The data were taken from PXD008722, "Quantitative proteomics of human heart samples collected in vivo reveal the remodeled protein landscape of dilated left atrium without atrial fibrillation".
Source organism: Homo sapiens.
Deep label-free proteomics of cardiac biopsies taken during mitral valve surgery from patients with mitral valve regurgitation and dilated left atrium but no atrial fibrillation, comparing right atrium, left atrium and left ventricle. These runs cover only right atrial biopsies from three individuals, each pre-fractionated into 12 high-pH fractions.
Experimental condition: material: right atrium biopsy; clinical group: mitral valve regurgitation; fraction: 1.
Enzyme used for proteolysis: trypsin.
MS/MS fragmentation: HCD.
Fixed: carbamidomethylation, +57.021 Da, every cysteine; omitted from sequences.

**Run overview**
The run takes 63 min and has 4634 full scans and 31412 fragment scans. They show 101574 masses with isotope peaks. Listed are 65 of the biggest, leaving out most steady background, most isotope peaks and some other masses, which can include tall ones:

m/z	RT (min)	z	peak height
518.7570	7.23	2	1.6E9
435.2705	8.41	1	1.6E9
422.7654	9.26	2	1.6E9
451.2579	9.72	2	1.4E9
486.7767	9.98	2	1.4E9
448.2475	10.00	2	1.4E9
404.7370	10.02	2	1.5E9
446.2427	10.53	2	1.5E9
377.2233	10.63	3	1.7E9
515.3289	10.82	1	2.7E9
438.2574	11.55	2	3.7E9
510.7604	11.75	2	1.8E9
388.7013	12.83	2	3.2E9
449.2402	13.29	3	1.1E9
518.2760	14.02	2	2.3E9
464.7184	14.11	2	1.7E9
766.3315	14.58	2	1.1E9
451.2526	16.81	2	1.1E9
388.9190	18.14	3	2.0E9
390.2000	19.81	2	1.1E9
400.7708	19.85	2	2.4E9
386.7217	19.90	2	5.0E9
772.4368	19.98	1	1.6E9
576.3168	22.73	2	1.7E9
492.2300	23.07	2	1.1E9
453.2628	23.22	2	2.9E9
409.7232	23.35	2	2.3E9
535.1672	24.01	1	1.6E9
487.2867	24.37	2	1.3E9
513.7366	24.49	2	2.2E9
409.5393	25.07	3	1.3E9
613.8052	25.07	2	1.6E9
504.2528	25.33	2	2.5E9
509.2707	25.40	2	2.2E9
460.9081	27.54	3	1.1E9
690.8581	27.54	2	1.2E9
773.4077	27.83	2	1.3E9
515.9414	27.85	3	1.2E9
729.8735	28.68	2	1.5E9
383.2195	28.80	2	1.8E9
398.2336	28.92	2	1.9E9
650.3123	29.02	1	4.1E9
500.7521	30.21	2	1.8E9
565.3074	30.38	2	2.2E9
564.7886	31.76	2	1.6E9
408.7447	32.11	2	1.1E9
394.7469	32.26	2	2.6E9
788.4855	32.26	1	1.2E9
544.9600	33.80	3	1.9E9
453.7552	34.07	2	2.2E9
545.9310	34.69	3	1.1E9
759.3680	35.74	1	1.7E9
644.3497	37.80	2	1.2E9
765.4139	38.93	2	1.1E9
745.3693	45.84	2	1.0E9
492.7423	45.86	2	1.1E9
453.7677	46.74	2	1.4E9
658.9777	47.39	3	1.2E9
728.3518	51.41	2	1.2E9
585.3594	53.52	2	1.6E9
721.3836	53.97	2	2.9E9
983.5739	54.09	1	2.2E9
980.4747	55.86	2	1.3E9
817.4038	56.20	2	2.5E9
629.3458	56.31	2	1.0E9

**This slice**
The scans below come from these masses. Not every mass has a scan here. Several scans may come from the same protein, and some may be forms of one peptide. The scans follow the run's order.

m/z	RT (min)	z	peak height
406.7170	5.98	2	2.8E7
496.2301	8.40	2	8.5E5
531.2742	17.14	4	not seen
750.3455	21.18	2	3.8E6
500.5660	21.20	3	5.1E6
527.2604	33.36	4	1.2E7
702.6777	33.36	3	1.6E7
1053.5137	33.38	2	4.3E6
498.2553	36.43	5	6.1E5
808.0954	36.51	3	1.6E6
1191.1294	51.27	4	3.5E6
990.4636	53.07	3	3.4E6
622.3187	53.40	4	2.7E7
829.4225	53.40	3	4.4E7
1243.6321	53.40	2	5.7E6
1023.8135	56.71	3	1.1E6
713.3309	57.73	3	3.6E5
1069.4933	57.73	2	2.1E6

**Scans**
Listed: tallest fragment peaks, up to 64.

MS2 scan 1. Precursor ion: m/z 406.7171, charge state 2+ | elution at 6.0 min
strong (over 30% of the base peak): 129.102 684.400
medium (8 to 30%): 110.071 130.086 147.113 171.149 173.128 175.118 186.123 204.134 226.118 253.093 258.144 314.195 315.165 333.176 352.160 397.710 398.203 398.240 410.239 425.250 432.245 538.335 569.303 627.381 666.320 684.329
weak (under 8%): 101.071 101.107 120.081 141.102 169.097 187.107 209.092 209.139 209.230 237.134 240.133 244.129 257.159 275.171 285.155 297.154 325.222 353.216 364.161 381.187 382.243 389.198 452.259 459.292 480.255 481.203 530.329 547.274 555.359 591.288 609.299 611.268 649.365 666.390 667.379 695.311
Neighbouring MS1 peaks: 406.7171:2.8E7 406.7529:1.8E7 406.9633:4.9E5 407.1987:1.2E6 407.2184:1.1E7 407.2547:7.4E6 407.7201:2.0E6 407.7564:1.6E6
Fragment annotation: 101.107: a1, 110.071: imm(H), 129.102: y1-H2O, 130.086: y1-NH3, 147.113: y1, 186.123: y2-H2O, 187.107: y2-NH3, 204.134: y2, 226.118: b2-H2O, 244.129: b2, 285.155: y5^2, 315.165: y3-H2O, 333.176: y3, 352.160: DHV internal, 364.161: b3-NH3, 381.187: b3, 397.710: precursor-H2O^2, 398.203: precursor-NH3^2, 432.245: y4, 452.259: a4, 480.255: b4, 481.203: DHVE internal, 569.303: y5, 591.288: b5-H2O, 609.299: b5, 666.320: b6, 684.329: y6
Suggested sequence: KDHVEGK
Confidence: firm, 99%

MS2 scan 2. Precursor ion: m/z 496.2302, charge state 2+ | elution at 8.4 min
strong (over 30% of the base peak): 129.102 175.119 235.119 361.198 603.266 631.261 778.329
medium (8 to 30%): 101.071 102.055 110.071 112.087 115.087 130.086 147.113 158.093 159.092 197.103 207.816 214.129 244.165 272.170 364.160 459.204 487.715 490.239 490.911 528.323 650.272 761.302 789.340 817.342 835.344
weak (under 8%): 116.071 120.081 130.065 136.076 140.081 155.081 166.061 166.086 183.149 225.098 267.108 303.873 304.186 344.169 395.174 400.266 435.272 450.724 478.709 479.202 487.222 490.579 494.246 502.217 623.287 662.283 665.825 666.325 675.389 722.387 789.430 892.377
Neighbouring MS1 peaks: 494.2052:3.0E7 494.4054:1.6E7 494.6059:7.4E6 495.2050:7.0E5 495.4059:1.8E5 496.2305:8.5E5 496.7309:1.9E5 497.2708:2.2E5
Fragment annotation: 101.071: imm(Q), 102.055: imm(E), 112.087: imm(R-NH3), 158.093: y1-NH3, 159.092: imm(W), 175.119: y1, 197.103: b2-NH3, 214.129: b2, 344.169: y2-NH3, 361.198: y2, 459.204: y6-NH3^2, 487.222: precursor-H2O^2, 487.715: precursor-NH3^2, 490.239: y3, 502.217: b4, 603.266: a5, 631.261: b5, 650.272: y4, 761.302: y5-NH3, 778.329: y5, 789.340: a6, 817.342: b6
Suggested sequence: GRQCEWR
Confidence: firm, 99%

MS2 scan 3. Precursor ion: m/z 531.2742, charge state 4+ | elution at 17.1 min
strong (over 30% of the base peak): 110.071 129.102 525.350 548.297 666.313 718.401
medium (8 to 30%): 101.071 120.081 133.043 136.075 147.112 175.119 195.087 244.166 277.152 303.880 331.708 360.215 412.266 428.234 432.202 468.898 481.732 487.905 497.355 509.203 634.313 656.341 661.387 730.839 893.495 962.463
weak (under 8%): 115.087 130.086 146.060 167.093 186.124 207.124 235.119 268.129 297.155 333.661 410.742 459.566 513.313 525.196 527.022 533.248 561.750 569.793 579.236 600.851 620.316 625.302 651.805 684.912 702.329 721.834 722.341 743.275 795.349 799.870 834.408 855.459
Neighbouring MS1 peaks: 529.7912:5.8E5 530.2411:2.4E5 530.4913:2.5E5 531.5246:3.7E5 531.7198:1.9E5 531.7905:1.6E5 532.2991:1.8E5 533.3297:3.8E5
Fragment annotation: 110.071: imm(H), 133.043: imm(C(cam)), 167.093: HG-CO internal, 175.119: y1, 186.124: GK internal, 195.087: HG internal, 331.708: b6^2, 360.215: b7^2, 410.742: b8^2, 412.266: b4, 428.234: y8^2, 468.898: b13^3, 487.905: b14^3, 497.355: a5, 525.350: b5, 527.022: precursor-NH3^4, 533.248: y15^3, 548.297: y5, 569.793: b11^2, 625.302: b12-H2O^2, 634.313: b12^2, 651.805: y12^2, 661.387: y6, 702.329: y13^2, 718.401: y7, 721.834: y14-H2O^2, 722.341: y14-H2O^2 13C, 730.839: y14^2, 855.459: y8
Suggested sequence: RALALHGTCTGEHGIGMGKR
Confidence: firm, 99%

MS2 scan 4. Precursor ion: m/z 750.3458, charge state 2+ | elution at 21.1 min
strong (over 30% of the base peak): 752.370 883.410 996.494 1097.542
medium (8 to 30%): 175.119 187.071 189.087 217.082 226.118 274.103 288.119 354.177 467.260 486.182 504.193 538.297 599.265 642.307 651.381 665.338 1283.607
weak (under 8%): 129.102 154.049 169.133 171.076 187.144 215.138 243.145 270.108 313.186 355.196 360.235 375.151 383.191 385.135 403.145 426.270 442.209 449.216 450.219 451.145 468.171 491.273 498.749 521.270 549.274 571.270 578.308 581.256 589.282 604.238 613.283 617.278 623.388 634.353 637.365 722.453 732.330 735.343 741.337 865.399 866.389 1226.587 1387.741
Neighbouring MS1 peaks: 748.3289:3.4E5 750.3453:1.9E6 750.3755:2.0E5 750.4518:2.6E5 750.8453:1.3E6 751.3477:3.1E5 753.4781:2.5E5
Fragment annotation: 175.119: y1, 187.071: EG internal, 187.144: TI-CO internal, 189.087: a2, 215.138: TI internal, 217.082: b2, 270.108: GET-H2O internal, 274.103: b3, 288.119: GET internal, 360.235: y3, 375.151: a4, 385.135: b4-H2O, 403.145: b4, 442.209: y8^2, 486.182: b5-H2O, 491.273: y4, 498.749: y9^2, 504.193: b5, 549.274: y10^2, 578.308: y5, 589.282: a6, 599.265: b6-H2O, 617.278: b6, 642.307: y12^2, 665.338: y6, 735.343: y7-NH3, 741.337: precursor-H2O^2, 752.370: y7, 865.399: y8-H2O, 866.389: y8-NH3, 883.410: y8, 996.494: y9, 1097.542: y10, 1226.587: y11, 1283.607: y12
Suggested sequence: SEGETIMSSSMGKR
Confidence: firm, 99%

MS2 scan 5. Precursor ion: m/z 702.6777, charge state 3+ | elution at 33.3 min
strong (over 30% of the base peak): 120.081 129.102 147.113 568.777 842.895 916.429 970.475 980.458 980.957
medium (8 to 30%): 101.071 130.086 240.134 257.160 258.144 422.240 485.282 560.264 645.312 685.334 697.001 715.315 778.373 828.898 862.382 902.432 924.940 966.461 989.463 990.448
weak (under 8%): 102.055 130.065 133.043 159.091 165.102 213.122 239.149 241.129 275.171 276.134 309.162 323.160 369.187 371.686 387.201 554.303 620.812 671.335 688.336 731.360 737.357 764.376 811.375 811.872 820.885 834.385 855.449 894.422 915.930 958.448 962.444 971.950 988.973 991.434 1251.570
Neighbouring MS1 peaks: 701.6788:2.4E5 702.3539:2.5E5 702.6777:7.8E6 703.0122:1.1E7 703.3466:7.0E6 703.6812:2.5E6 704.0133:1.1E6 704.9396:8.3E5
Fragment annotation: 101.071: imm(Q), 102.055: imm(E), 120.081: imm(F), 129.102: y1-H2O, 130.086: y1-NH3, 133.043: imm(C(cam)), 147.113: y1, 159.091: imm(W), 241.129: b2-NH3, 257.160: y2-H2O, 258.144: y2-NH3, 275.171: y2, 276.134: FQ internal, 323.160: b5^2, 369.187: y5^2, 371.686: b6^2, 422.240: y3, 485.282: b4, 560.264: y8-NH3^2, 568.777: y8^2, 620.812: b10^2, 645.312: b5, 685.334: b11^2, 697.001: precursor-NH3^3, 731.360: y11^2, 737.357: y5, 778.373: b12^2, 811.375: y12^2, 811.872: y12^2 13C, 834.385: b13-NH3^2, 842.895: b13^2, 855.449: b7, 915.930: y14-H2O^2, 916.429: b14^2, 924.940: y14^2, 970.475: b8, 971.950: b15-NH3^2, 980.458: b15^2, 980.957: b15^2 13C, 1251.570: y9
Suggested sequence: TRQVCPLDNREWEFQK
Confidence: firm, 99%

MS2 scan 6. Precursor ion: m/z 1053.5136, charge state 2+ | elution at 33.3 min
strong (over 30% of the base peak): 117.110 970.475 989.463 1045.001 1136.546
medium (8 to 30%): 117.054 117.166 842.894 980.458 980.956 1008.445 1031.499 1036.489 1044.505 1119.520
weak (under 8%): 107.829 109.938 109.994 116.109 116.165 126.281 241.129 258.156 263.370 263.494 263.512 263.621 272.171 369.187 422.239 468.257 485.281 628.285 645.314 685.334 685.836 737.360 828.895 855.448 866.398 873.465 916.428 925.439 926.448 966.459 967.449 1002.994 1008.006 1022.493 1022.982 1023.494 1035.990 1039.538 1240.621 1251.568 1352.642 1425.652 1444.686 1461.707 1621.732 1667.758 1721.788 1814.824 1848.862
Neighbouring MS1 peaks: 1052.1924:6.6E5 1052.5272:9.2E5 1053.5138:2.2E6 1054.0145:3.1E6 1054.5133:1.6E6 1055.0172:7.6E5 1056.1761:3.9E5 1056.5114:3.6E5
The same neutral mass as scan 5, in a different charge state and at about the same time. Recurring here: scan 5's b8, b11^2, b13^2, b14^2, b15^2, y3, y5 and y9.
Fragment annotation: 241.129: b2-NH3, 258.156: b2, 369.187: b3-NH3, 422.239: y3, 468.257: b4-NH3, 485.281: b4, 628.285: b5-NH3, 645.314: b5, 685.334: b11^2, 685.836: b11^2 13C, 737.360: y5, 842.894: b13^2, 855.448: b7, 866.398: y6, 916.428: b14^2, 970.475: b8, 980.458: b15^2, 980.956: b15^2 13C, 1002.994: y15^2, 1044.505: precursor-H2O^2, 1045.001: precursor-NH3^2, 1119.520: y8-NH3, 1136.546: y8, 1240.621: b10, 1251.568: y9, 1352.642: b11-NH3, 1444.686: y11-NH3, 1461.707: y11, 1621.732: y12, 1667.758: b13-NH3, 1814.824: b14-NH3, 1848.862: y14
Suggested sequence: TRQVCPLDNREWEFQK
Confidence: firm, 99%

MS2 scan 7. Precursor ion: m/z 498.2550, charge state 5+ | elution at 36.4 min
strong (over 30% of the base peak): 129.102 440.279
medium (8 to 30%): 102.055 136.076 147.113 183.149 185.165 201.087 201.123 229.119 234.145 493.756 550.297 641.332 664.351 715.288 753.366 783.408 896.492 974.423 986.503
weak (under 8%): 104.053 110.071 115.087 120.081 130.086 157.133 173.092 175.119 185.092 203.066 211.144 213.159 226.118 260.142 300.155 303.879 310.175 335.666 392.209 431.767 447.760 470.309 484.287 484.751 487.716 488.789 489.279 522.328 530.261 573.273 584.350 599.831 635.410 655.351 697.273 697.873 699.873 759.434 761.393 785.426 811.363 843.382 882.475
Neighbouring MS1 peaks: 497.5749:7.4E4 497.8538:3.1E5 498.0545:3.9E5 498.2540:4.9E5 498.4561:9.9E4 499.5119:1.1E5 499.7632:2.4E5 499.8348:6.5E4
Fragment annotation: 102.055: imm(E), 104.053: imm(M), 110.071: imm(H), 120.081: imm(F), 129.102: y1-H2O, 130.086: y1-NH3, 147.113: y1, 226.118: PGA internal, 234.145: y2, 260.142: b2, 300.155: DLA internal, 484.751: y8-H2O^2, 487.716: b10^2, 493.756: y8^2, 550.297: y9^2, 599.831: y10^2, 655.351: y11-H2O^2, 664.351: y11^2, 699.873: y12^2, 753.366: PQHKFD internal, 761.393: y6, 974.423: b10, 986.503: y8
Suggested sequence: MKPGATGESDLAEVLPQHKFDSK picked at isotope +2
Confidence: good, 90%

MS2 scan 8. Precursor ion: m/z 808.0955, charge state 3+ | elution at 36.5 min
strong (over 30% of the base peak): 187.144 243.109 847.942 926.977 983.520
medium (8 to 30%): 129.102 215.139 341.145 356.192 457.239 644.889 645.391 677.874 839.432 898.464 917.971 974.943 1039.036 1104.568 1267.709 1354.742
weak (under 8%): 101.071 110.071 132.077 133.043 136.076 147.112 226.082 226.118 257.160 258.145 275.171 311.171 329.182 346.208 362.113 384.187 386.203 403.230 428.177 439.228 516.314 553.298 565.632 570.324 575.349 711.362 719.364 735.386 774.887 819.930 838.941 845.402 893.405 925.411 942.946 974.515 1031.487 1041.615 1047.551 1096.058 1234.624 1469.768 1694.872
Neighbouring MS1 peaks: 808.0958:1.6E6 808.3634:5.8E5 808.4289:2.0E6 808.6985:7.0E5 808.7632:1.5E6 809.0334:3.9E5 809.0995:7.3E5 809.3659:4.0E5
Fragment annotation: 101.071: imm(Q), 129.102: y1-H2O, 147.112: y1, 187.144: a2, 215.139: b2, 226.118: PQ internal, 243.109: NQ internal, 257.160: y2-H2O, 258.145: y2-NH3, 275.171: y2, 311.171: b3-H2O, 329.182: b3, 341.145: PQD internal, 356.192: LNQ internal, 384.187: GTPQ internal, 386.203: y3-NH3, 403.230: y3, 428.177: PQDS internal, 439.228: b4-H2O, 457.239: b4, 516.314: y4, 553.298: b5-NH3, 570.324: b5, 677.874: y11^2, 711.362: b7-NH3, 735.386: y12^2, 838.941: y14-H2O^2, 839.432: y14-NH3^2, 847.942: y14^2, 898.464: y15^2, 917.971: y16-H2O^2, 926.977: y16^2, 974.515: y17-H2O^2, 983.520: y17^2, 1039.036: y18-NH3^2, 1041.615: y8, 1047.551: y18^2, 1096.058: y19-NH3^2, 1104.568: y19^2, 1267.709: y10, 1354.742: y11, 1469.768: y12, 1694.872: y14
Suggested sequence: TLNQLGTPQDSPELRQQLQQK
Confidence: firm, 99%

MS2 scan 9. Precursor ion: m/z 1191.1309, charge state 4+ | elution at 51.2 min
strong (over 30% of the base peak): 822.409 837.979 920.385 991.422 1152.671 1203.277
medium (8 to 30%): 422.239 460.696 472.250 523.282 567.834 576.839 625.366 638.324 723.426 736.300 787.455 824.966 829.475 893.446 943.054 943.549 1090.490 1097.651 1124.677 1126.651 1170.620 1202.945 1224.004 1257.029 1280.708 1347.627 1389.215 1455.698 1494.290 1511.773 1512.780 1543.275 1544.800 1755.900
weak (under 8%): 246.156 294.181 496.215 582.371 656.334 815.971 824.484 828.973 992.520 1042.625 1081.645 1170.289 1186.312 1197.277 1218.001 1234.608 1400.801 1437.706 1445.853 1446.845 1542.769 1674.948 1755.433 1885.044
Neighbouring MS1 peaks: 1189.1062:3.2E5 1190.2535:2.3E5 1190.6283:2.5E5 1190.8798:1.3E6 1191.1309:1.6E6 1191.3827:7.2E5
Fragment annotation: none
Suggested sequence: unidentified

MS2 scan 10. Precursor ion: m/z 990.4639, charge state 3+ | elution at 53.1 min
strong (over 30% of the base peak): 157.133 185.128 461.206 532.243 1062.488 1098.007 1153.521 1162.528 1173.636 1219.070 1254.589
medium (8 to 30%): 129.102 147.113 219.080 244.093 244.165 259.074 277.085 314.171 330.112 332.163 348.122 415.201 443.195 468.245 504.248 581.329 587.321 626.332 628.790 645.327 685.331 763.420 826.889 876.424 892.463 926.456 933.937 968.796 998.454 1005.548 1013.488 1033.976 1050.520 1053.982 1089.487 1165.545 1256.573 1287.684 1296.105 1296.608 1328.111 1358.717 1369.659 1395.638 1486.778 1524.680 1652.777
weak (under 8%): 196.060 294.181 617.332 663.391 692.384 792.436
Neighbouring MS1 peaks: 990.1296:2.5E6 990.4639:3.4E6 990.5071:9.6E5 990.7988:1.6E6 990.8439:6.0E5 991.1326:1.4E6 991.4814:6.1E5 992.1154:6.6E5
Fragment annotation: 129.102: y1-H2O, 147.113: y1, 157.133: a2, 185.128: b2, 219.080: M[Oxidation]A internal, 259.074: EM[Oxidation]-H2O internal, 277.085: EM[Oxidation] internal, 294.181: y2, 314.171: b3, 330.112: EM[Oxidation]A-H2O internal, 332.163: M[Oxidation]AI internal, 348.122: EM[Oxidation]A internal, 443.195: b4-H2O, 461.206: b4, 468.245: b5-CH4SO, 504.248: a5, 532.243: b5, 581.329: b6-CH4SO, 617.332: a6, 645.327: b6, 663.391: y5, 792.436: y6, 826.889: y13^2, 876.424: y14^2, 933.937: y15^2, 968.796: precursor-CH4SO^3, 998.454: y16^2, 1033.976: y17^2, 1050.520: y8, 1053.982: y18-NH3^2, 1062.488: y18^2, 1089.487: y19-NH3^2, 1098.007: y19^2, 1153.521: y20-H2O^2, 1162.528: y20^2, 1165.545: y9, 1219.070: y21^2, 1254.589: y22^2, 1296.105: y23-CH4SO^2, 1296.608: y23-CH4SO^2 13C, 1328.111: y23^2, 1395.638: y11, 1524.680: y12, 1652.777: y13
Suggested sequence: ALEM[Oxidation]AIEAGAEDVKETEDEEERNVFK picked at isotope +1
Confidence: firm, 99%

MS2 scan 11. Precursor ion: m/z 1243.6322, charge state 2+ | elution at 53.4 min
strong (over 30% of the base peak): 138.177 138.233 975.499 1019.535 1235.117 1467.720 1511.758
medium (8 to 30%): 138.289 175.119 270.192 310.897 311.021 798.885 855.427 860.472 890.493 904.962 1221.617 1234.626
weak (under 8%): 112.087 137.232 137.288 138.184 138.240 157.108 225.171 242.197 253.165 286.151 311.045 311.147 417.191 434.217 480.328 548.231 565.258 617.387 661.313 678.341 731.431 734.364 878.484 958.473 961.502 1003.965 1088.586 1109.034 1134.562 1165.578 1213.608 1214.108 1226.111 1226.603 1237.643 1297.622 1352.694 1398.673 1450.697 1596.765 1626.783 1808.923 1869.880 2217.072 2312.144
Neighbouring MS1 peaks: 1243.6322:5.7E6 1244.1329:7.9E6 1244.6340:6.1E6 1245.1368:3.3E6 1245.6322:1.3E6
Fragment annotation: 112.087: imm(R-NH3), 157.108: y1-H2O, 175.119: y1, 242.197: a2, 253.165: b2-NH3, 270.192: b2, 286.151: y2-NH3, 417.191: y3-NH3, 434.217: y3, 480.328: b4, 548.231: y4-NH3, 565.258: y4, 617.387: b5, 661.313: y5-NH3, 678.341: y5, 731.431: b6, 734.364: b12^2, 798.885: b13^2, 855.427: b14^2, 860.472: b7, 890.493: y7, 904.962: b15^2, 958.473: b8-NH3, 961.502: b16^2, 975.499: b8, 1003.965: y16^2, 1019.535: y8, 1088.586: b9, 1109.034: y18^2, 1134.562: y9, 1165.578: y19^2, 1234.626: precursor-H2O^2, 1235.117: precursor-NH3^2, 1297.622: y10, 1352.694: b11, 1398.673: y11, 1450.697: b12-NH3, 1467.720: b12, 1511.758: y12, 1596.765: b13, 1626.783: y13, 1808.923: b15, 1869.880: y15, 2217.072: y18, 2312.144: b19
Suggested sequence: RIPIHNEDITYDELVLMMQR
Confidence: firm, 99%

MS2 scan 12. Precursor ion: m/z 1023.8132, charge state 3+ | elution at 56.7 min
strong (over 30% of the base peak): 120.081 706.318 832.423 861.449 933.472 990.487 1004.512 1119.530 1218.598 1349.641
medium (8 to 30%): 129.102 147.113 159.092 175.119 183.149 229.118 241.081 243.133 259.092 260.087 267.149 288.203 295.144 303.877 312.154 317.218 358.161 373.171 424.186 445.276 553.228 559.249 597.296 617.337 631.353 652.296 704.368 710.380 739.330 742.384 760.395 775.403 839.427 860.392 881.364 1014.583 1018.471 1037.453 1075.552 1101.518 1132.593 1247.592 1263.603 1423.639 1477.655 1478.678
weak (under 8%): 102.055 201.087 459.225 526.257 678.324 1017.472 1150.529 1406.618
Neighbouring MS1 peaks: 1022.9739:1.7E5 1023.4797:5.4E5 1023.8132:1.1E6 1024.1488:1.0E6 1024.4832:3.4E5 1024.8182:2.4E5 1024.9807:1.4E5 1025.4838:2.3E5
Fragment annotation: 120.081: imm(F), 159.092: imm(W), 175.119: y1, 260.087: b3, 312.154: PVD internal, 373.171: b4, 459.225: FPVD internal, 559.249: b5, 617.337: y6, 678.324: a6, 704.368: y7, 706.318: b6, 775.403: y8, 832.423: y9, 933.472: y10, 1004.512: y11, 1017.472: b9, 1018.471: b9 13C, 1075.552: y12, 1263.603: y14, 1406.618: y15-NH3, 1423.639: y15
Suggested sequence: DSGLWFPVDP[Oxidation]GADASLCGMAATGASGTNAVR picked at isotope +2
Confidence: good, 90%

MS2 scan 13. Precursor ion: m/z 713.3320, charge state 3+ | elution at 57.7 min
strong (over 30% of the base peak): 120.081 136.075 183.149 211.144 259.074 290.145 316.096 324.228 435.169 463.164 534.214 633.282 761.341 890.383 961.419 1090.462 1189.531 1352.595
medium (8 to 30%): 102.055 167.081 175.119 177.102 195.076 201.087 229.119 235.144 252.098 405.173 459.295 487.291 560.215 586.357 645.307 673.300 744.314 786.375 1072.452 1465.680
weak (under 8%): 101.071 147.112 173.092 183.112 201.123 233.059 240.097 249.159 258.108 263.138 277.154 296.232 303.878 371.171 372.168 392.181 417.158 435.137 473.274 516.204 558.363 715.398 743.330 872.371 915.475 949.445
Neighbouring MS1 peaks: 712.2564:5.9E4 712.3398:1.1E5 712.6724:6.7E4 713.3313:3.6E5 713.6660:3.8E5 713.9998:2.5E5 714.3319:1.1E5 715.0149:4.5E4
Fragment annotation: 101.071: imm(Q), 102.055: imm(E), 120.081: imm(F), 136.075: imm(Y), 173.092: EA-CO internal, 175.119: y1, 183.149: PL-CO internal, 195.076: b2-CH4SO, 201.087: EA internal, 201.123: VE-CO internal, 211.144: PL internal, 229.119: VE internal, 235.144: YV-CO internal, 240.097: EQ-H2O internal, 249.159: IY-CO internal, 252.098: b3-CH4SO, 258.108: EQ internal, 259.074: b2, 263.138: YV internal, 277.154: IY internal, 290.145: y2, 316.096: b3, 324.228: PLI internal, 372.168: y6-H2O^2, 392.181: YVE internal, 405.173: y3, 435.169: a4, 463.164: b4, 487.291: PLIY internal, 516.204: y4-H2O, 534.214: y4, 560.215: b5, 586.357: PLIYV internal, 633.282: y5, 645.307: a6, 673.300: b6, 715.398: PLIYVE internal, 743.330: y6-H2O, 744.314: y6-NH3, 761.341: y6, 872.371: y7-H2O, 890.383: y7, 949.445: b8, 961.419: y8, 1072.452: y9-H2O, 1090.462: y9, 1189.531: y10, 1352.595: y11, 1465.680: y12
Suggested sequence: [Gln->pyro-Glu]-QM[Oxidation]GFPLIYVEAEQVEDDR
Confidence: firm, 99%

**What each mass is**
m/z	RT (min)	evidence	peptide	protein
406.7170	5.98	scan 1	KDHVEGK	NPEPPS
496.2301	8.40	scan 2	GRQCEWR	ATP13A1
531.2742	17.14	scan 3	RALALHGTCTGEHGIGMGKR	LDHD
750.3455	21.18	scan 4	SEGETIMSSSMGKR	ARCN1
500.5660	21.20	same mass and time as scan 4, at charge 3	SEGETIMSSSMGKR	ARCN1
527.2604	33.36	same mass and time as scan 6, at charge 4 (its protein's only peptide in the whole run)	TRQVCPLDNREWEFQK	RBX1 (rests on one peptide)
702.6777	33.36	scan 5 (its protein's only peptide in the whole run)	TRQVCPLDNREWEFQK	RBX1 (rests on one peptide)
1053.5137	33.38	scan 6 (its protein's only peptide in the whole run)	TRQVCPLDNREWEFQK	RBX1 (rests on one peptide)
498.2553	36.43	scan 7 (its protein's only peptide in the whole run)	MKPGATGESDLAEVLPQHKFDSK picked at isotope +2	ACAD11 (rests on one peptide)
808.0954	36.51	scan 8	TLNQLGTPQDSPELRQQLQQK	STX7
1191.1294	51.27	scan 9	not assigned	-
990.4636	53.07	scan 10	ALEM[Oxidation]AIEAGAEDVKETEDEEERNVFK picked at isotope +1	TACO1
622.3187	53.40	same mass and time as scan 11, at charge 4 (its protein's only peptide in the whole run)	RIPIHNEDITYDELVLMMQR	TFG (rests on one peptide)
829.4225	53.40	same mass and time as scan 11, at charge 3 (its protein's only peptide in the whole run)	RIPIHNEDITYDELVLMMQR	TFG (rests on one peptide)
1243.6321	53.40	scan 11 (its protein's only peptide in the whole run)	RIPIHNEDITYDELVLMMQR	TFG (rests on one peptide)
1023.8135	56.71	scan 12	DSGLWFPVDP[Oxidation]GADASLCGMAATGASGTNAVR picked at isotope +2	LDHD
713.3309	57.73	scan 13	[Gln->pyro-Glu]-QM[Oxidation]GFPLIYVEAEQVEDDR	NPEPPS
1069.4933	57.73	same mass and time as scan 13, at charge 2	[Gln->pyro-Glu]-QM[Oxidation]GFPLIYVEAEQVEDDR	NPEPPS

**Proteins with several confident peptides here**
- Scans 1 and 13: 2 peptides of Puromycin-sensitive aminopeptidase (NPEPPS, P55786). These scans cover residues 500-517 and 730-736 of its 919 residues.
- Scans 3 and 12: 2 peptides of Probable D-lactate dehydrogenase, mitochondrial (LDHD, Q86WU2). These scans cover residues 149-179 and 454-473 of its 507 residues.